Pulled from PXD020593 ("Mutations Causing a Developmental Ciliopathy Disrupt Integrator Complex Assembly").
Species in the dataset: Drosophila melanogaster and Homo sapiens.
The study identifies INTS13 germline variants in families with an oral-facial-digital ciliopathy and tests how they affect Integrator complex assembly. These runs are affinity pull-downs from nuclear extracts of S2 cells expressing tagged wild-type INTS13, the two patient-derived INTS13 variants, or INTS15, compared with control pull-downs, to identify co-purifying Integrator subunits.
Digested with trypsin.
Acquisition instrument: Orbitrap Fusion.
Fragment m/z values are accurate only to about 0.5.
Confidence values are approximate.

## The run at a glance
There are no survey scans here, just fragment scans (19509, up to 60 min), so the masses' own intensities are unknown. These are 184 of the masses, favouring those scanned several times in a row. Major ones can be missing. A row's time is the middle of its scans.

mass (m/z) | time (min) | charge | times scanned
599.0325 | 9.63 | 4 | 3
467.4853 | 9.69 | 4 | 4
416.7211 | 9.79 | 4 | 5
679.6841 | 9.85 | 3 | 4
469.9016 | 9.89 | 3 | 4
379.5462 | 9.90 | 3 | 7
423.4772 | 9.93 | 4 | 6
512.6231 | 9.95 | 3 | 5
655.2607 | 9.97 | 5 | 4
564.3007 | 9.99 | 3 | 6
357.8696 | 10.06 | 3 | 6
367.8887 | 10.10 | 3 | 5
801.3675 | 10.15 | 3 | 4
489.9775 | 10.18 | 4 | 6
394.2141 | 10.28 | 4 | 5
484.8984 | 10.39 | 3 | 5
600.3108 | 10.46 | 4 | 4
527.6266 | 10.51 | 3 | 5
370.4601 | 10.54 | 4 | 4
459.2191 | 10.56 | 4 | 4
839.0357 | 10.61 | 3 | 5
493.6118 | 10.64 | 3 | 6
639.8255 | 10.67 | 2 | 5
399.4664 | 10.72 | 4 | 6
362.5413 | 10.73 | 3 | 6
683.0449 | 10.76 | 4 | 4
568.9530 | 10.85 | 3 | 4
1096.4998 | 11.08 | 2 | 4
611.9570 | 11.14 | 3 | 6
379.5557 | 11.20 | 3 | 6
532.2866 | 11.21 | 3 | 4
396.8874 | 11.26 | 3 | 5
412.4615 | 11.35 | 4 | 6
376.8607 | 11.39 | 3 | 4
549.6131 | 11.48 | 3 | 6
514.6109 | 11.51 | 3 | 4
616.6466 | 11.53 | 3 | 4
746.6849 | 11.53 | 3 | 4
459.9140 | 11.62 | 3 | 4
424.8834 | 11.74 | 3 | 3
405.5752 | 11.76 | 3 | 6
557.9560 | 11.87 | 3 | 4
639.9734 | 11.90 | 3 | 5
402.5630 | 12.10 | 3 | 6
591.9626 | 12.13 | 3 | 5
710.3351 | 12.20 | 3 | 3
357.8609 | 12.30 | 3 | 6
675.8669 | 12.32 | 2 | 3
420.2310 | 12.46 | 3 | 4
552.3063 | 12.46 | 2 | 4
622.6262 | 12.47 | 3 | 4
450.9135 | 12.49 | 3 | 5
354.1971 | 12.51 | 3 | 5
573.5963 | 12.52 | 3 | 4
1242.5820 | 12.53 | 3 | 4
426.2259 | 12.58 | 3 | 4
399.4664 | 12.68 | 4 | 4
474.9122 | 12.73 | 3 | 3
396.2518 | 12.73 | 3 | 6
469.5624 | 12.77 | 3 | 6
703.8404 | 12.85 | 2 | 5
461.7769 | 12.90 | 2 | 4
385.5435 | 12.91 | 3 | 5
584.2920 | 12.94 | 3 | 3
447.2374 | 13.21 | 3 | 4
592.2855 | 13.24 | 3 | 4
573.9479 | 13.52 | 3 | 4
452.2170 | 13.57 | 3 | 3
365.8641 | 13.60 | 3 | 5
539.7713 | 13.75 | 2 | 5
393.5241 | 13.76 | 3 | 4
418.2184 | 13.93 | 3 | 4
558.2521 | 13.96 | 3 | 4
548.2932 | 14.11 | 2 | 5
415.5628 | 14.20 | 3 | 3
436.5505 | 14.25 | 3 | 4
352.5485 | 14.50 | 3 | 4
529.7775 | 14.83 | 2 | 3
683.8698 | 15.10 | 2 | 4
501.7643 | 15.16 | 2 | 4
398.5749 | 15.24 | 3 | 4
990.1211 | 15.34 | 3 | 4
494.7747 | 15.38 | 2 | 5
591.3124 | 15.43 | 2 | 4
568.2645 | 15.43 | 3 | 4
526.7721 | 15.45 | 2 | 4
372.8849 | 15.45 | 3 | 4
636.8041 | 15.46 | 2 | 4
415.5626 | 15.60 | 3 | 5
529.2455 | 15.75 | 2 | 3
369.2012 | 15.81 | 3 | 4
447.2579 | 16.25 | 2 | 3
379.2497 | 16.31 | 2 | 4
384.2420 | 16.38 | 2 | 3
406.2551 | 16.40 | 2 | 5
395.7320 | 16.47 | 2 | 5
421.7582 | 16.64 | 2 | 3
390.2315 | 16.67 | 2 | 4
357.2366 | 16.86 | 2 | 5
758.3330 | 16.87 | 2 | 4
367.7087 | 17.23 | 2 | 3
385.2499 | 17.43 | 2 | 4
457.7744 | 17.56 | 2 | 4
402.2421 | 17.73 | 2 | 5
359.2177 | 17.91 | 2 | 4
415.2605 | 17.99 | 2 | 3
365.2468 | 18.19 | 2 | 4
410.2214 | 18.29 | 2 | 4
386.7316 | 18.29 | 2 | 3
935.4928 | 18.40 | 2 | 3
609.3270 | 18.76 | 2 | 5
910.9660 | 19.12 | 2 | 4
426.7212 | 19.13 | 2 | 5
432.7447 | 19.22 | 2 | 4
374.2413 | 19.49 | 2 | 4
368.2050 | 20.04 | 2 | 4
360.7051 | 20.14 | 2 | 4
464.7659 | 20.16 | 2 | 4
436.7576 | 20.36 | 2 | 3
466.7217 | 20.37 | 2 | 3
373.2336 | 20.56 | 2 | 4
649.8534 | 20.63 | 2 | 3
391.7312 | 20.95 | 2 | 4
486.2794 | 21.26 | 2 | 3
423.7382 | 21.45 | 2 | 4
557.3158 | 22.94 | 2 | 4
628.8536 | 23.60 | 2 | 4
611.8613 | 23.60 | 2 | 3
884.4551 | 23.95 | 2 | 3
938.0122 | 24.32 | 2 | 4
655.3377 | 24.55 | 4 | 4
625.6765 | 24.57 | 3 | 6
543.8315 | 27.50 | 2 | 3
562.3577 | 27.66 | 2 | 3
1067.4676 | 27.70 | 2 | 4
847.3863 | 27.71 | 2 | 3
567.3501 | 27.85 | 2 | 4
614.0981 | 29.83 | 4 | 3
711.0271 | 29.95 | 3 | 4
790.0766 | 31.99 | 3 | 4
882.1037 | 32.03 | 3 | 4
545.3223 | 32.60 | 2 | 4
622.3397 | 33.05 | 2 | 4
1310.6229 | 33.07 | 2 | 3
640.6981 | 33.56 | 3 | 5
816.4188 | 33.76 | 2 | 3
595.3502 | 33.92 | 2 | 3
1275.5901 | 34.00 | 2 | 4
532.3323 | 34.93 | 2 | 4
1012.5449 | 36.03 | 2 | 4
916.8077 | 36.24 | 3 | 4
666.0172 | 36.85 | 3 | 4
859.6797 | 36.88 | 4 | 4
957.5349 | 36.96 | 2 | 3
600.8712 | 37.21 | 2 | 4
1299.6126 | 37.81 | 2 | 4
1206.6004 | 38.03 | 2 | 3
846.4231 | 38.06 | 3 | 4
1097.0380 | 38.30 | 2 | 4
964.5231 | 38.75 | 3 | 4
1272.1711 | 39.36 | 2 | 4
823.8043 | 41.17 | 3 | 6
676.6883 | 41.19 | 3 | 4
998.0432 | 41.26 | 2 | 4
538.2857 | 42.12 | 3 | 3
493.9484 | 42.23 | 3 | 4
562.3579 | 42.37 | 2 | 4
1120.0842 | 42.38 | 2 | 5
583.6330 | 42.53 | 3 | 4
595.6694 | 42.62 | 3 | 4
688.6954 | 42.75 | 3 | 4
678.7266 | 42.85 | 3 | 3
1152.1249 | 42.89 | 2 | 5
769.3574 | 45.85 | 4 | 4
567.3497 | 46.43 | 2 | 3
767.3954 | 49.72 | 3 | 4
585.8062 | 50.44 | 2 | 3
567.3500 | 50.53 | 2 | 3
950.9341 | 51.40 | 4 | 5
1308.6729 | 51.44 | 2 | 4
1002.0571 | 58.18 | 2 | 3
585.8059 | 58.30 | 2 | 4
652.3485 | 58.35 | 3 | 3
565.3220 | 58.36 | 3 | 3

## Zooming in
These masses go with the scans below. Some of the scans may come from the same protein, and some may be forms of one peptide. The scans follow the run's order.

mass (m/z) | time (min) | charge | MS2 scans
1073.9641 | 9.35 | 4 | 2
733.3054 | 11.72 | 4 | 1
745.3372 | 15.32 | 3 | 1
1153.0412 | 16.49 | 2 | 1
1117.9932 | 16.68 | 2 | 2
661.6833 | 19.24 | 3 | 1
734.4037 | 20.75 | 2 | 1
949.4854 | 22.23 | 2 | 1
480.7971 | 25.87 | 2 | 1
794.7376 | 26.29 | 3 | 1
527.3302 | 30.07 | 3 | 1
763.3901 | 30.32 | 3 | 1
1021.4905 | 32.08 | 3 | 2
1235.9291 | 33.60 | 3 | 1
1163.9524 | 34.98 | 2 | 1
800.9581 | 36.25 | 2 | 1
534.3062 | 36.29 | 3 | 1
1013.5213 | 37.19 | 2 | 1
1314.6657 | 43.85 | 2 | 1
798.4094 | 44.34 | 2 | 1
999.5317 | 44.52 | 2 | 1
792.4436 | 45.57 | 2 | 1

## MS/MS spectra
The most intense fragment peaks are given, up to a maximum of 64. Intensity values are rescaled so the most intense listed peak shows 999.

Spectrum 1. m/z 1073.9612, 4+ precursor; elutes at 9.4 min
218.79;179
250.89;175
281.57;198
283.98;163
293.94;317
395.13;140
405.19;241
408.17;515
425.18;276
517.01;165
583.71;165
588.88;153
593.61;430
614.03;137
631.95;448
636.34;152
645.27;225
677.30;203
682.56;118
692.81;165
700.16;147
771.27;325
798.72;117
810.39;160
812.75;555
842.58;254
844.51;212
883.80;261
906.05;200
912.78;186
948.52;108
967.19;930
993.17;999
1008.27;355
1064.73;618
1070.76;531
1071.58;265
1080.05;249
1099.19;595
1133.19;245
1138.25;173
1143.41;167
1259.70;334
Ranked matches: no reliable match

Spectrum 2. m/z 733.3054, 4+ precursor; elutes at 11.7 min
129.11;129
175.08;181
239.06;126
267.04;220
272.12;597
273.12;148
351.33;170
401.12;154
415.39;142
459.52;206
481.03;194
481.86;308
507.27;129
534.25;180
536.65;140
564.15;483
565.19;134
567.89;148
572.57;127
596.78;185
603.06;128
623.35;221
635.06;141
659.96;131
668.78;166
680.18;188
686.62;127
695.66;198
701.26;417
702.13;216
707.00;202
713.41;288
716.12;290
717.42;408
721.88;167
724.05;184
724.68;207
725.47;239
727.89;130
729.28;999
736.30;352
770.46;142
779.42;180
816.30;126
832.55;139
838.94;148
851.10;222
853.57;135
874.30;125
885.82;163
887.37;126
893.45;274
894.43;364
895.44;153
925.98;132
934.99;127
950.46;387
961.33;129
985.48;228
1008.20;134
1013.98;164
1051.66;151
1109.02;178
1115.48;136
Ranked matches: {"HEM(+15.99)SSQNSNLSNNHDEEPYHYEPR": "99%"}
Annotation:
  175.08 y1
  239.06 a2
  267.04 b2
  272.12 y2
  351.33 y5²⁺
  401.12 y3
  564.15 y4
  565.19 y4 iso1
  701.26 y5
  702.13 y5 iso1
  716.12 b6
  736.30 y11²⁺
  950.46 y15²⁺
  961.33 y7
  985.48 b17²⁺
  1115.48 b19²⁺

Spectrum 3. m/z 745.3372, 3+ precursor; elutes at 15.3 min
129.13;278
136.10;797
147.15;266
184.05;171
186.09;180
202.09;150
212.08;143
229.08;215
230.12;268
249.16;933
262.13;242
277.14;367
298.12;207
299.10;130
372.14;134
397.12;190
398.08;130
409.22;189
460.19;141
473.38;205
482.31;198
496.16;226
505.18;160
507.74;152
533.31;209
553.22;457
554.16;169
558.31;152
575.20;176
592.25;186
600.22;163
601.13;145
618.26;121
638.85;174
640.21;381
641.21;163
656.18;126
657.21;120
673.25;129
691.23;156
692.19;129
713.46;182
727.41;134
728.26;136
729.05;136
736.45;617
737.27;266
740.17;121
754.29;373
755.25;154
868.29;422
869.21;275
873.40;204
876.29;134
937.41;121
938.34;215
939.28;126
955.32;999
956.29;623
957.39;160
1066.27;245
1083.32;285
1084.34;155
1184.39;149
Ranked matches: {"YLNNSVANSSTQSNNSGSFDK": "99%"}
Annotation:
  136.10 imm. Y
  147.15 y1
  249.16 a2
  262.13 y2
  277.14 b2
  409.22 y3
  496.16 y4
  505.18 b4
  533.31 y10-H2O²⁺
  553.22 y5
  554.16 y5 iso1
  575.20 b5-NH3
  592.25 b5
  640.21 y6
  641.21 y6 iso1
  673.25 b6-H2O
  691.23 b6
  754.29 y7
  755.25 y7 iso1
  868.29 y8
  869.21 y8 iso1
  876.29 b8
  938.34 y9-NH3
  939.28 y9-NH3 iso1
  955.32 y9
  956.29 y9 iso1
  1083.32 y10
  1084.34 y10 iso1
  1184.39 y11

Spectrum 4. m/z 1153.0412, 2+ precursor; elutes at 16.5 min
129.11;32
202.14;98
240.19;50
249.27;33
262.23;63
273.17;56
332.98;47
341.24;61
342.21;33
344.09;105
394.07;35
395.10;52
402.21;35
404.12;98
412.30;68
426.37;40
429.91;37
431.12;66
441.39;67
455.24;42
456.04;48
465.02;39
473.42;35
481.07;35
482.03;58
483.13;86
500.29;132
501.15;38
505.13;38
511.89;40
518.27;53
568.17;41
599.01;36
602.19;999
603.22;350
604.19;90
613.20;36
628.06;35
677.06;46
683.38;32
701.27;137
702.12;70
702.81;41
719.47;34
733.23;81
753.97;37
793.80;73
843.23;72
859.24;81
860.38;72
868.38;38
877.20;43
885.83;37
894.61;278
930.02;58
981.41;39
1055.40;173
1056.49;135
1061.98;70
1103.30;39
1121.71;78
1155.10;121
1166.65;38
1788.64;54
Ranked matches: {"NSAASSPASSSSSEPVSAVPTAADK": "99%"}
Annotation:
  129.11 y1-H2O
  202.14 b2
  262.23 y2
  273.17 b3
  332.98 y3
  344.09 b4
  404.12 y4
  431.12 b5
  500.29 b6-H2O
  505.13 y5
  518.27 b6
  602.19 y6
  603.22 y6 iso1
  683.38 y7-H2O
  701.27 y7
  702.12 y7 iso1
  843.23 b10-NH3
  859.24 y9
  894.61 y19²⁺
  981.41 y21²⁺
  1055.40 y11
  1056.49 y11 iso1
  1103.30 b13-H2O
  1166.65 y12-H2O

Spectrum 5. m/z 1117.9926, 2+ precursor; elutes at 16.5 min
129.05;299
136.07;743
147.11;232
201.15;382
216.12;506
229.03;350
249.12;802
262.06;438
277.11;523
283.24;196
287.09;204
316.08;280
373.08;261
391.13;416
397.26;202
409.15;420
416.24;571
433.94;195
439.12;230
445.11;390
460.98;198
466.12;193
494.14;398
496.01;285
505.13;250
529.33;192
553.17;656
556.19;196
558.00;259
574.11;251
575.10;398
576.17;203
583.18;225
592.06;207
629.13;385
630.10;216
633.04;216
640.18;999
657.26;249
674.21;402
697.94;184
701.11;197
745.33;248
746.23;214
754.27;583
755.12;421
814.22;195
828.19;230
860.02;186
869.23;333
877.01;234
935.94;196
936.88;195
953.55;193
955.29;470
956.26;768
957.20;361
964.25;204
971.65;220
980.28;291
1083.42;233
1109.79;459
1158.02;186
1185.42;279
Against scan 3, the neutral mass is about 0.98 Da heavier. The peaks in common include that scan's b4, b5, y1, y2, y3, y5, y6 and y7.
Ranked matches: {"YLNNSVANSSTQSN(+0.98)NSGSFDK": "50%", "YLNNSVAN(+0.98)SSTQSNNSGSFDK": "20%", "YLNNSVANSSTQSNN(+0.98)SGSFDK": "15%"}
Positional isomers that this scan does not fully resolve.
Annotation under the best match:
  129.05 y1-H2O
  147.11 y1
  249.12 a2
  262.06 y2
  277.11 b2
  373.08 b3-H2O
  391.13 b3
  409.15 y3
  505.13 b4
  553.17 y5
  574.11 b5-H2O
  575.10 b5-NH3
  576.17 b5-NH3 iso1
  592.06 b5
  640.18 y6
  674.21 b6-NH3
  745.33 b7-NH3
  754.27 y7
  869.23 y8
  956.26 y9
  957.20 y9 iso1
  1185.42 y11

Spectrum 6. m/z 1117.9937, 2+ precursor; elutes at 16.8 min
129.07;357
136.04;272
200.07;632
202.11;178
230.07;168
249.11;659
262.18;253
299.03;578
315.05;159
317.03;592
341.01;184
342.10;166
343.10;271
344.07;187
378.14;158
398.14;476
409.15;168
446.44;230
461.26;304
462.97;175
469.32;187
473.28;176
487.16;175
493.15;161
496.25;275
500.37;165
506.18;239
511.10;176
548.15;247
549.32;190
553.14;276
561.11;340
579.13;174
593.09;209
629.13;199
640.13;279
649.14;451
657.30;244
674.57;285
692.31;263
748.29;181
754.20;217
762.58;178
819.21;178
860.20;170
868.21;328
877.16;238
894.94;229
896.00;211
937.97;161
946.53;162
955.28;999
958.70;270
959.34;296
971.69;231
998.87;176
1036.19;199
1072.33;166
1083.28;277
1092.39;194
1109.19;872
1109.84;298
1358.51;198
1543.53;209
Compared with scan 3, the neutral mass is about 0.98 Da heavier. Shared peaks include scan 3's y3, y4, y5, y6, y7, y8, y9 and y10.
Ranked matches: {"YLNN(+0.98)SVANSSTQSNNSGSFDK": "60%", "YLN(+0.98)NSVANSSTQSNNSGSFDK": "35%"}
Positional isomers that this scan does not fully resolve.
Annotation under the best match:
  129.07 y1-H2O
  249.11 a2
  262.18 y2
  409.15 y3
  496.25 y4
  506.18 b4
  553.14 y5
  593.09 b5
  640.13 y6
  692.31 b6
  754.20 y7
  860.20 b8-NH3
  868.21 y8
  877.16 b8
  955.28 y9
  1083.28 y10
  1109.19 p-H2O²⁺
  1358.51 y13
  1543.53 y15

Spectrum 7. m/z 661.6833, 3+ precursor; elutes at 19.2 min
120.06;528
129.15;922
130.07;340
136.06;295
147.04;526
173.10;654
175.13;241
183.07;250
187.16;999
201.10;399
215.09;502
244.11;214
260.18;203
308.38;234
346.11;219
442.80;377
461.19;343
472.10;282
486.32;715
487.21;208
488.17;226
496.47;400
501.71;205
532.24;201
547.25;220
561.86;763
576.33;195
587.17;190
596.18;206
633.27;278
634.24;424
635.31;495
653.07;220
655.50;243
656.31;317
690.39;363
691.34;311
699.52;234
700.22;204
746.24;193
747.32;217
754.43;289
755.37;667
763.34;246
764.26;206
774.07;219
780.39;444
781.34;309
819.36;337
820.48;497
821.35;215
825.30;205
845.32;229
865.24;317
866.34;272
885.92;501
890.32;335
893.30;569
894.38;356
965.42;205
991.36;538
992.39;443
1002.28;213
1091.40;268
Ranked matches: {"KFQQTFIVTAENDKWK": "99%"}
Annotation:
  120.06 imm. F
  147.04 y1
  461.19 y3
  496.47 y8²⁺ or b8²⁺
  532.24 b4
  547.25 b9²⁺
  576.33 y4
  633.27 b5
  690.39 y5
  763.34 b6-NH3
  780.39 b6
  819.36 y6
  890.32 y7
  893.30 b7
  894.38 b7 iso1
  991.36 y8

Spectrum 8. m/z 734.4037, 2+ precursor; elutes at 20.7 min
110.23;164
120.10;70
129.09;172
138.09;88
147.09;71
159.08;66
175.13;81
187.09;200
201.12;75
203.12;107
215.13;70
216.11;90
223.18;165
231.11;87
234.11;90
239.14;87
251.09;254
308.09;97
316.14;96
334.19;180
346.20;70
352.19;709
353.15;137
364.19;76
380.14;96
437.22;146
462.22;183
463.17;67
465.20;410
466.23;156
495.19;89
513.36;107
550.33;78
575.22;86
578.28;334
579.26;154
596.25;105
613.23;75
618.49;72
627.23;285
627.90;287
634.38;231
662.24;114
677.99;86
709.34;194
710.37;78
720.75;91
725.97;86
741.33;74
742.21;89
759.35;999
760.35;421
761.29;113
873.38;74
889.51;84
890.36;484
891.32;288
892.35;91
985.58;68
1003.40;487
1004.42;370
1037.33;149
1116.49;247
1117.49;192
Ranked matches: {"LTHLLMPSLGGNSK": "99%"}
Annotation:
  129.09 y1-H2O
  147.09 y1
  187.09 a2
  215.13 b2
  216.11 y2-H2O
  234.11 y2
  334.19 b3-H2O
  352.19 b3
  353.15 b3 iso1
  380.14 y8²⁺
  437.22 a4
  462.22 y5
  463.17 y5 iso1
  465.20 b4
  466.23 b4 iso1
  550.33 a5
  575.22 y6
  578.28 b5
  579.26 b5 iso1
  627.23 y12²⁺
  662.24 y7
  677.99 y13²⁺
  709.34 b6
  710.37 b6 iso1
  741.33 y8-H2O
  759.35 y8
  760.35 y8 iso1
  873.38 y9-NH3
  890.36 y9
  891.32 y9 iso1
  985.58 y10-H2O
  1003.40 y10
  1004.42 y10 iso1
  1116.49 y11
  1117.49 y11 iso1

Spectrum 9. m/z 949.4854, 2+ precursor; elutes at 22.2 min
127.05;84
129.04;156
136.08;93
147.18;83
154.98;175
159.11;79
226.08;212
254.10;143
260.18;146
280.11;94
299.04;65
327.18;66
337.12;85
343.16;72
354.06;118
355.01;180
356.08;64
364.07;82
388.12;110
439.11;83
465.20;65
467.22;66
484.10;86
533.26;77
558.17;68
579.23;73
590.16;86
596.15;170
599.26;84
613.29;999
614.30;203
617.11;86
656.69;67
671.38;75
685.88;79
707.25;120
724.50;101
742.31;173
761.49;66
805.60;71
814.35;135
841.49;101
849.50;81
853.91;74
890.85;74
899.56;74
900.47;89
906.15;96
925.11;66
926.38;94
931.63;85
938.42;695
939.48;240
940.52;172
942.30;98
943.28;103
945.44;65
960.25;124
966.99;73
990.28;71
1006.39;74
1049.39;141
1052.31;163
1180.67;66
Ranked matches: {"GPVTFDTNQPVEPQQLK": "99%"}
Annotation:
  127.05 a2
  129.04 y1-H2O
  154.98 b2
  226.08 a3
  254.10 b3
  260.18 y2
  327.18 a4
  337.12 b4-H2O
  355.01 b4
  388.12 y3
  484.10 b5-H2O
  596.15 y5-NH3
  599.26 b6-H2O
  613.29 y5
  614.30 y5 iso1
  617.11 b6
  742.31 y6
  841.49 y7
  938.42 y8
  939.48 y8 iso1
  942.30 b9-H2O
  943.28 b9-NH3
  960.25 b9
  1180.67 y10

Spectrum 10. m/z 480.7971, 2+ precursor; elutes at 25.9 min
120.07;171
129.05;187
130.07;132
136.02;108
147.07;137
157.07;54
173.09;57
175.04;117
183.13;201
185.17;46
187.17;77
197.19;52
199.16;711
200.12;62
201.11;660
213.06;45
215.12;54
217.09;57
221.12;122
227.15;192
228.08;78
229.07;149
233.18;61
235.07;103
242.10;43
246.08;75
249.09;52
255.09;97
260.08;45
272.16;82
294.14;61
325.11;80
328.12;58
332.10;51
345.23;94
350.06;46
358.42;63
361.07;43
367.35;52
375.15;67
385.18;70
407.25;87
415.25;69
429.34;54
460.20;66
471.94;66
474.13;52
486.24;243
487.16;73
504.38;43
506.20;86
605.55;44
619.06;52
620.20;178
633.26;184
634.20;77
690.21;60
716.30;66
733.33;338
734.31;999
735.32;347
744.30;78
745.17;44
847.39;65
Ranked matches: {"LITFTLPR": "99%"}
Annotation:
  120.07 imm. F
  157.07 y1-H2O
  175.04 y1
  199.16 a2
  227.15 b2
  255.09 y2-NH3
  272.16 y2
  328.12 b3
  385.18 y3
  486.24 y4
  487.16 y4 iso1
  633.26 y5
  634.20 y5 iso1
  716.30 y6-H2O
  734.31 y6
  735.32 y6 iso1
  847.39 y7

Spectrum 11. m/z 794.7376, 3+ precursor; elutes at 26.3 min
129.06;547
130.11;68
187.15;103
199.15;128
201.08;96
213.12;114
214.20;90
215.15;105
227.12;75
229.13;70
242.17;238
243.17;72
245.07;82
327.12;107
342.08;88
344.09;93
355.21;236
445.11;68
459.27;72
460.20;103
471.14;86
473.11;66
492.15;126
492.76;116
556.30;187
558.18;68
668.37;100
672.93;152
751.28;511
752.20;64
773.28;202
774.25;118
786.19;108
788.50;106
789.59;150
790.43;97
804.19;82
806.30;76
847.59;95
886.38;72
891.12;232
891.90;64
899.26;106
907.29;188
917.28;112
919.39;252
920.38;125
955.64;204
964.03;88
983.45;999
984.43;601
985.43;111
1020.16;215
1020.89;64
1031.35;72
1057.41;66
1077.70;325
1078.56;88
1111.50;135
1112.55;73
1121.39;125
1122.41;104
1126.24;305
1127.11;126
Ranked matches: {"MPDEESDLLQIKPLGAGQEVGR": "99%"}
Annotation:
  201.08 a2
  229.13 b2
  344.09 b3
  445.11 a4
  459.27 b8²⁺
  460.20 y4
  473.11 b4
  492.15 y10²⁺
  556.30 y11²⁺
  751.28 y21³⁺
  773.28 y8
  774.25 y8 iso1
  786.19 b7-H2O
  804.19 b7
  847.59 y16²⁺
  886.38 y9
  891.12 y17²⁺
  899.26 b8-H2O
  917.28 b8
  955.64 y18²⁺
  983.45 y10
  984.43 y10 iso1
  1020.16 y19²⁺
  1077.70 y20²⁺
  1111.50 y11
  1112.55 y11 iso1
  1126.24 y21²⁺

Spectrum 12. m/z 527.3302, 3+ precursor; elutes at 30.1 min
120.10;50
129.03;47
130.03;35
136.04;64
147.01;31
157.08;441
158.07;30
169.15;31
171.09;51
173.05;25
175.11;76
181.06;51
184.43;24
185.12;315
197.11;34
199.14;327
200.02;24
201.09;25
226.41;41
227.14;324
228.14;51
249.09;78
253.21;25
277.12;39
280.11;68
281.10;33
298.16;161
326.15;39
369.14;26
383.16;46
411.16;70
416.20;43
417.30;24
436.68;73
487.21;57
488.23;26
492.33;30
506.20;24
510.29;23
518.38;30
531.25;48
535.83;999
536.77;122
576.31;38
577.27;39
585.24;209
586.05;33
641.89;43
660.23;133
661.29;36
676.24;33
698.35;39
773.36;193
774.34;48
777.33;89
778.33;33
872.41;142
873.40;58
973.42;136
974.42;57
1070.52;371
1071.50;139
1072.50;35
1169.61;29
Ranked matches: {"AIILVPTVLEDLKR": "99%"}
Annotation:
  157.08 a2
  175.11 y1
  185.12 b2
  280.11 b3-H2O
  298.16 b3
  383.16 a4
  411.16 b4
  416.20 y3
  436.68 y7²⁺
  487.21 y8²⁺
  492.33 b5-H2O
  510.29 b5
  531.25 y4
  535.83 y9²⁺
  585.24 y10²⁺
  641.89 y11²⁺
  660.23 y5
  661.29 y5 iso1
  698.35 y12²⁺
  773.36 y6
  774.34 y6 iso1
  872.41 y7
  873.40 y7 iso1
  973.42 y8
  974.42 y8 iso1
  1070.52 y9
  1071.50 y9 iso1
  1169.61 y10

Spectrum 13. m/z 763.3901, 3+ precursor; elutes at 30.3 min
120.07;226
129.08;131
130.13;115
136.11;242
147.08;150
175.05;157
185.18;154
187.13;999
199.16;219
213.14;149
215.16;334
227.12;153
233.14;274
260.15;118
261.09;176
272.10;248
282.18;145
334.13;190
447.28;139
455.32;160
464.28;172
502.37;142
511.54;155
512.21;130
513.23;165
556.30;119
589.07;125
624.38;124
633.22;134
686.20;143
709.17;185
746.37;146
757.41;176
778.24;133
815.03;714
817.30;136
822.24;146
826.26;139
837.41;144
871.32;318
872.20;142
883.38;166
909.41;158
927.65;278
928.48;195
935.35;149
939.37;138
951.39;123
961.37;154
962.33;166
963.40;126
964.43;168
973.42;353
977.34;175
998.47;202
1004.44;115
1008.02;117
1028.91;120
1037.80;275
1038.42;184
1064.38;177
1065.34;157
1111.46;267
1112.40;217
Ranked matches: {"RAEINLETLAISC(+57.02)AEDDVLR": "99%"}
Annotation:
  129.08 a1
  175.05 y1
  464.28 b8²⁺
  502.37 y4
  556.30 b10²⁺ or a5
  589.07 y10²⁺
  746.37 y6
  757.41 p-H2O³⁺
  817.30 y7
  826.26 b7
  909.41 b8-H2O
  951.39 b17²⁺
  977.34 y8
  1064.38 y9
  1111.46 b10
  1112.40 b10 iso1

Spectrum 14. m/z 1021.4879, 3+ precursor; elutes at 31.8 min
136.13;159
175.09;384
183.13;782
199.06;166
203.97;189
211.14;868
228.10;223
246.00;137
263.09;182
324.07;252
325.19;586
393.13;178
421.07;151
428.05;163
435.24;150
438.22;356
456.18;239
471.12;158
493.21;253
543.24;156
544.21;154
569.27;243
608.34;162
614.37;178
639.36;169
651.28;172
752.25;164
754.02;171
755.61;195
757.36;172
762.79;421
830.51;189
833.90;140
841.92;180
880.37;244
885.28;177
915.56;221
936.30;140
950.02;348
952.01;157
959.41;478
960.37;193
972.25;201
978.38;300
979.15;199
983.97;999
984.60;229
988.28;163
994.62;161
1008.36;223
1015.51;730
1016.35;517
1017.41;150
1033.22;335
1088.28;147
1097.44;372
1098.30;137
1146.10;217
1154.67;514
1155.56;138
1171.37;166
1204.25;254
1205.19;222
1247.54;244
Ranked matches: {"LPLNMSVDYISFSAHTDYQQTSEFIR": "99%"}
Annotation:
  136.13 imm. Y
  175.09 y1
  183.13 a2
  211.14 b2
  324.07 b3
  435.24 y3
  438.22 b4
  569.27 b5
  651.28 y5
  752.25 y6
  762.79 y12²⁺
  841.92 y14²⁺
  880.37 y7
  915.56 y15²⁺
  950.02 y16-H2O²⁺
  959.41 y16²⁺
  983.97 y25³⁺
  1008.36 y8
  1097.44 y18²⁺
  1154.67 y19²⁺
  1171.37 y9
  1204.25 y20²⁺
  1247.54 y21²⁺

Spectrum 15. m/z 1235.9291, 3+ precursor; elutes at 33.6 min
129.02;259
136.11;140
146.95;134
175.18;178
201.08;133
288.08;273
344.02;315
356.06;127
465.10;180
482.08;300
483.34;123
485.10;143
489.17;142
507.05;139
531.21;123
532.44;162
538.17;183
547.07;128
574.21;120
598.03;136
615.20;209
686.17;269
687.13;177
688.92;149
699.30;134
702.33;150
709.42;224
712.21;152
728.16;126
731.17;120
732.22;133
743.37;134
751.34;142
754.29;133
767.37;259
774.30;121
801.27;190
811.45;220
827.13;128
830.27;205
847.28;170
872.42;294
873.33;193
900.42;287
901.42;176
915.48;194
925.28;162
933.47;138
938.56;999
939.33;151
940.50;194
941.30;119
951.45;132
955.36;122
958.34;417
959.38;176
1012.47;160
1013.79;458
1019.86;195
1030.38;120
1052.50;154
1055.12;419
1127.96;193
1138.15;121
Ranked matches: unknown

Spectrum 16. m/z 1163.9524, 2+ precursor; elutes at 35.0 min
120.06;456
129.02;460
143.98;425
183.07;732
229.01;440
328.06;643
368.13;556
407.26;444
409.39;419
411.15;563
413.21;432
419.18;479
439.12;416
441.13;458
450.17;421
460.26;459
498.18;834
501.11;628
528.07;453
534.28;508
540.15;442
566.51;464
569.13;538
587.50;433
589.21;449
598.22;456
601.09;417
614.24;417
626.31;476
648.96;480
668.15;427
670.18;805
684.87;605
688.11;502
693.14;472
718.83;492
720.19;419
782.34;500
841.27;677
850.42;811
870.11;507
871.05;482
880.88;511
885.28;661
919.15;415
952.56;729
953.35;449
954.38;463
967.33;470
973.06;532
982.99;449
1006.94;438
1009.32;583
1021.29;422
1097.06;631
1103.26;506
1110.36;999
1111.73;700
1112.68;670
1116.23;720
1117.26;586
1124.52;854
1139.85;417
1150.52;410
Ranked matches: unknown

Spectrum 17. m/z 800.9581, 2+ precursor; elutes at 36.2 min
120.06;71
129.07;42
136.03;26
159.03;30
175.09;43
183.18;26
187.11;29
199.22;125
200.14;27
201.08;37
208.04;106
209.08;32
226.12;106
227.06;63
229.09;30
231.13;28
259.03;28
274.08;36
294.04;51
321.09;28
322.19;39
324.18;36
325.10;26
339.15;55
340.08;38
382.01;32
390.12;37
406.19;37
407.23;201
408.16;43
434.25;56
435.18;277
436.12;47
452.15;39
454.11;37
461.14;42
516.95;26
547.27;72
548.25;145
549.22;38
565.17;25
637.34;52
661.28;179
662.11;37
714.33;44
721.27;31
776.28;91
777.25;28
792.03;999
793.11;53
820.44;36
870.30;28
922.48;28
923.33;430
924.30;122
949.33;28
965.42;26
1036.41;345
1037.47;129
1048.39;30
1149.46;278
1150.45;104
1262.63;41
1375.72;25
Ranked matches: {"QPLILIFDSLAGASR": "99%"}
Annotation:
  120.06 imm. F
  175.09 y1
  208.04 b2-H2O
  226.12 b2
  321.09 b3-H2O
  339.15 b3
  390.12 y4
  434.25 b4-H2O
  435.18 b4-NH3
  436.12 b4-NH3 iso1
  452.15 b4
  461.14 y5
  547.27 b5-H2O
  548.25 b5-NH3
  549.22 b5-NH3 iso1
  565.17 b5
  661.28 y7
  662.11 y7 iso1
  776.28 y8
  777.25 y8 iso1
  792.03 p-H2O²⁺
  922.48 b8-H2O
  923.33 y9
  924.30 y9 iso1
  1036.41 y10
  1037.47 y10 iso1
  1149.46 y11
  1150.45 y11 iso1
  1262.63 y12
  1375.72 y13

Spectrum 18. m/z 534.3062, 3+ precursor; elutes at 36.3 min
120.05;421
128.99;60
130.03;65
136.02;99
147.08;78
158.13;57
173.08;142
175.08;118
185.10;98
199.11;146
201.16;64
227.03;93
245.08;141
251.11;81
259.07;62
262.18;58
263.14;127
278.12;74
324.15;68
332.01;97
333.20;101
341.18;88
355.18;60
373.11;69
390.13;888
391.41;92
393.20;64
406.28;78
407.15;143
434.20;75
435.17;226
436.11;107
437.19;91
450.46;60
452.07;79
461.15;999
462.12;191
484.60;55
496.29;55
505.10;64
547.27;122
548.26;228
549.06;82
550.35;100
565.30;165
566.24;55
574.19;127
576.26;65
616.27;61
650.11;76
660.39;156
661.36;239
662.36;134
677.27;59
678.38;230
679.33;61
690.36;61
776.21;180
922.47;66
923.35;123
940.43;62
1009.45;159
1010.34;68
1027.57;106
Same neutral mass as scan 17, in a different charge state and at about the same time. Recurring here: that scan's b5, y1, y4, y5, y8 and y9.
Ranked matches: {"QPLILIFDSLAGASR": "99%"}
Annotation:
  120.05 imm. F
  175.08 y1
  245.08 y2-NH3
  262.18 y2
  333.20 y3
  373.11 y4-NH3
  390.13 y4
  434.20 b4-H2O
  435.17 b4-NH3
  461.15 y5
  547.27 b5-H2O
  548.26 b5-NH3
  565.30 b5
  574.19 y6
  660.39 b6-H2O
  678.38 b6
  776.21 y8
  922.47 b8-H2O
  923.35 y9
  940.43 b8
  1027.57 b9

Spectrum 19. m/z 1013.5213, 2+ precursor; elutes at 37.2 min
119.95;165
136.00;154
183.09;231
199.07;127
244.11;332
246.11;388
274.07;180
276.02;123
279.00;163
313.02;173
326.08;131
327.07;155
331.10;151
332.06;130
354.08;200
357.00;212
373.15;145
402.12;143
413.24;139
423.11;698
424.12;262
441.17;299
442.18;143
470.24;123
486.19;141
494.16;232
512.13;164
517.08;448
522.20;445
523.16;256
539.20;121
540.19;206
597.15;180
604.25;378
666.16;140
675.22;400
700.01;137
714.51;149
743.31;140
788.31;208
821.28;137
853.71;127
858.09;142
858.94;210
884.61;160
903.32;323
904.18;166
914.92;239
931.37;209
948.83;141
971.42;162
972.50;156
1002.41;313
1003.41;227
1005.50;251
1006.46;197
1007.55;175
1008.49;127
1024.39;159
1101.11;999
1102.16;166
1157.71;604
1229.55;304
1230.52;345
Ranked matches: {"(-17.03)-QEISVGSINLVDLAGSESPK": "99%"}
Annotation:
  244.11 y2
  326.08 a3
  331.10 y3
  354.08 b3
  423.11 b4-H2O
  441.17 b4
  512.13 a5
  522.20 b5-H2O
  540.19 b5
  597.15 b6
  604.25 y6
  666.16 b7-H2O
  675.22 y7
  788.31 y8
  903.32 y9
  904.18 y9 iso1
  1002.41 y10
  1003.41 y10 iso1
  1024.39 b10
  1229.55 y12

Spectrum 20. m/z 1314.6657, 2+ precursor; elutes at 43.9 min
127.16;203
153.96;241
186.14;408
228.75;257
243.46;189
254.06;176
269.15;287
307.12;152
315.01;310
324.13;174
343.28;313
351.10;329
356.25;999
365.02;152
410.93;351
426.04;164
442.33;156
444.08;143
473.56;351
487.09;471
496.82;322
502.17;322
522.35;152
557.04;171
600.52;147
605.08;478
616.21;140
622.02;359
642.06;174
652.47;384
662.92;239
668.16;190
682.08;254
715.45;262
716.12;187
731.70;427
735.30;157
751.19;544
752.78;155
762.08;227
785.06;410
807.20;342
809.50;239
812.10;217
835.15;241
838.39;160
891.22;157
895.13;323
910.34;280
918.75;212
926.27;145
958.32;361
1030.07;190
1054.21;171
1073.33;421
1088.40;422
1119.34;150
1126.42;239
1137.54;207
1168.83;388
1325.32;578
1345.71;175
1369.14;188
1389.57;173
Ranked matches: no confident match

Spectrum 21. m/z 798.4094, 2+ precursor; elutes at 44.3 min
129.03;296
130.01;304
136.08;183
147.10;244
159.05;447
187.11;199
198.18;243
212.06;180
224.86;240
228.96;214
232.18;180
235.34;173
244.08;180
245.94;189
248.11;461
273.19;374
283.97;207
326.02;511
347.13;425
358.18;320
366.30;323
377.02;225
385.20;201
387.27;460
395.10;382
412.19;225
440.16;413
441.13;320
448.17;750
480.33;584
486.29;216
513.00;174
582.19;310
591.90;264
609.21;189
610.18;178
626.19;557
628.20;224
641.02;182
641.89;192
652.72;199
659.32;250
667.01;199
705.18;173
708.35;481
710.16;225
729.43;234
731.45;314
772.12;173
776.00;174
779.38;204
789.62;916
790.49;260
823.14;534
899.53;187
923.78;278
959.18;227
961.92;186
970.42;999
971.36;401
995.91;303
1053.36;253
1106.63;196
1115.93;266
Ranked matches: {"(-17.03)-QLTNWFDFLTVTK": "99%"}
Annotation:
  129.03 y1-H2O
  130.01 y1-NH3
  147.10 y1
  159.05 imm. W
  248.11 y2
  326.02 b3
  347.13 y3
  412.19 y7²⁺ or a4
  440.16 b4
  448.17 y4
  609.21 b5-NH3
  626.19 b5
  708.35 y6
  789.62 p-H2O²⁺
  970.42 y8
  971.36 y8 iso1

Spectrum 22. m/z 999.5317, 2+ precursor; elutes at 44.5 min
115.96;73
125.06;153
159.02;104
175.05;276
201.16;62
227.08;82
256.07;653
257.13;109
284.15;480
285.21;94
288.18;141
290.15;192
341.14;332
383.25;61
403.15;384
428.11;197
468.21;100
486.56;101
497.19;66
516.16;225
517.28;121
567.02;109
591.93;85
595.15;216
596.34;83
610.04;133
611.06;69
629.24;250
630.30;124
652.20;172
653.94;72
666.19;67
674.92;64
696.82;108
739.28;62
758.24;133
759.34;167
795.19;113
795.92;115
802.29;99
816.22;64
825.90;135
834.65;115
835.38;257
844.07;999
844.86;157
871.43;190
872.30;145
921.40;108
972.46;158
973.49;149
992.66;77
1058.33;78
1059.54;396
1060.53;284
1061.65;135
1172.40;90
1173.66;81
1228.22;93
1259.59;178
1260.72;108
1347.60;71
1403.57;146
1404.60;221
Ranked matches: {"(-17.03)-QSIPWGSSLSTLELLLDR": "99%"}
Annotation:
  159.02 imm. W
  175.05 y1
  284.15 a3
  290.15 y2
  403.15 y3
  516.16 y4
  595.15 b5
  596.34 b5 iso1
  629.24 y5
  652.20 b6
  739.28 b7
  758.24 y6
  844.07 y15²⁺
  871.43 y7
  921.40 b9-H2O
  972.46 y8
  1059.54 y9
  1060.53 y9 iso1
  1259.59 y11
  1260.72 y11 iso1
  1403.57 y13

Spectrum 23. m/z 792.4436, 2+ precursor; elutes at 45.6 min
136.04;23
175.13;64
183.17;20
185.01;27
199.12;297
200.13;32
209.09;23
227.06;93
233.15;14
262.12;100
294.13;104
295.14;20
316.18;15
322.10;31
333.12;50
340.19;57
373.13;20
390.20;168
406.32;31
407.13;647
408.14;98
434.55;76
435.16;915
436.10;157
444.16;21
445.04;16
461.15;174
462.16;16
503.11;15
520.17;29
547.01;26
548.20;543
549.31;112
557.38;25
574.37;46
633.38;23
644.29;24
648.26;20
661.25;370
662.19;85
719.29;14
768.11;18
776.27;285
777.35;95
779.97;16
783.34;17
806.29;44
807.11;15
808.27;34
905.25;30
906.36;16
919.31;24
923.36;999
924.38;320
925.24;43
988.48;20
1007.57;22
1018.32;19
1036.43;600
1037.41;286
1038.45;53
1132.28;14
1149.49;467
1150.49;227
Relative to scan 18, this peptide measures about 17.02 Da lighter. Recurring here: that scan's y1, y2, y3, y4, y5, y6, y8 and y9. Shifted by that mass: that scan's b5 to 548.20.
Ranked matches: {"(-17.03)-QPLILIFDSLAGASR": "99%"}
Annotation:
  175.13 y1
  209.09 b2
  262.12 y2
  294.13 a3
  322.10 b3
  333.12 y3
  373.13 y4-NH3
  390.20 y4
  407.13 a4
  435.16 b4
  436.10 b4 iso1
  444.16 y5-NH3
  461.15 y5
  462.16 y5 iso1
  520.17 a5
  548.20 b5
  549.31 b5 iso1
  574.37 y6
  633.38 a6
  661.25 y7
  662.19 y7 iso1
  776.27 y8
  777.35 y8 iso1
  808.27 b7
  905.25 y9-H2O
  923.36 y9
  924.38 y9 iso1
  1036.43 y10
  1037.41 y10 iso1
  1149.49 y11
  1150.49 y11 iso1

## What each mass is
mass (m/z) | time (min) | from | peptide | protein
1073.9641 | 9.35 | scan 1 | not assigned | -
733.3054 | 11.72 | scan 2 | HEM(+15.99)SSQNSNLSNNHDEEPYHYEPR | enc
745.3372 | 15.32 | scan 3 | YLNNSVANSSTQSNNSGSFDK | ncd
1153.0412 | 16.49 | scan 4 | NSAASSPASSSSSEPVSAVPTAADK | velo
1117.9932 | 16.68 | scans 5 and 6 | YLNN(+0.98)SVANSSTQSNNSGSFDK (site uncertain) | ncd
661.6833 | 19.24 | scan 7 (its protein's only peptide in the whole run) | KFQQTFIVTAENDKWK | Nxt1 (rests on one peptide)
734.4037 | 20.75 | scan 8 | LTHLLMPSLGGNSK | ncd
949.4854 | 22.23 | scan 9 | GPVTFDTNQPVEPQQLK | velo
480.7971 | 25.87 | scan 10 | LITFTLPR | velo
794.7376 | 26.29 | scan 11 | MPDEESDLLQIKPLGAGQEVGR | Cpsf73
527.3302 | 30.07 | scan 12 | AIILVPTVLEDLKR | RE23651p (Q8MZ12)
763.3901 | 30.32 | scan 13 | RAEINLETLAISC(+57.02)AEDDVLR | Cpsf73
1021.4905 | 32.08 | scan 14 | LPLNMSVDYISFSAHTDYQQTSEFIR | Cpsf73
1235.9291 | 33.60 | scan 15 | not assigned | -
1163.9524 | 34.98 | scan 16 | not assigned | -
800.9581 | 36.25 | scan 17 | QPLILIFDSLAGASR | velo
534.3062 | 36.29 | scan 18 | QPLILIFDSLAGASR | velo
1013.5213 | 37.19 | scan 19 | (-17.03)-QEISVGSINLVDLAGSESPK | ncd
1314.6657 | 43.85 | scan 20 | not assigned | -
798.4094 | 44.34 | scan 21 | (-17.03)-QLTNWFDFLTVTK | velo
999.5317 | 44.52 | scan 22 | (-17.03)-QSIPWGSSLSTLELLLDR | Cpsf73
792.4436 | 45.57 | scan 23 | (-17.03)-QPLILIFDSLAGASR | velo

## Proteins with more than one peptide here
- Scans 3, 5, 6, 8 and 19: 3 peptides of Protein claret segregational (ncd, P20480, Drosophila melanogaster). These scans cover residues 569-588, 627-640 and 680-700 of its 700 residues.
- Scans 4, 9, 10, 17, 18, 21 and 23: 5 peptides of LD13895p (velo, Q9VRY4, Drosophila melanogaster). These scans cover residues 816-823, 996-1020, 1437-1453, 1562-1576 and 1649-1661 of its 1833 residues.
- Scans 11, 13, 14 and 22: 4 peptides of Cleavage and polyadenylation specificity factor 73 (Cpsf73, Q9VE51, Drosophila melanogaster). These scans cover residues 10-31, 388-413, 521-538 and 647-666 of its 684 residues.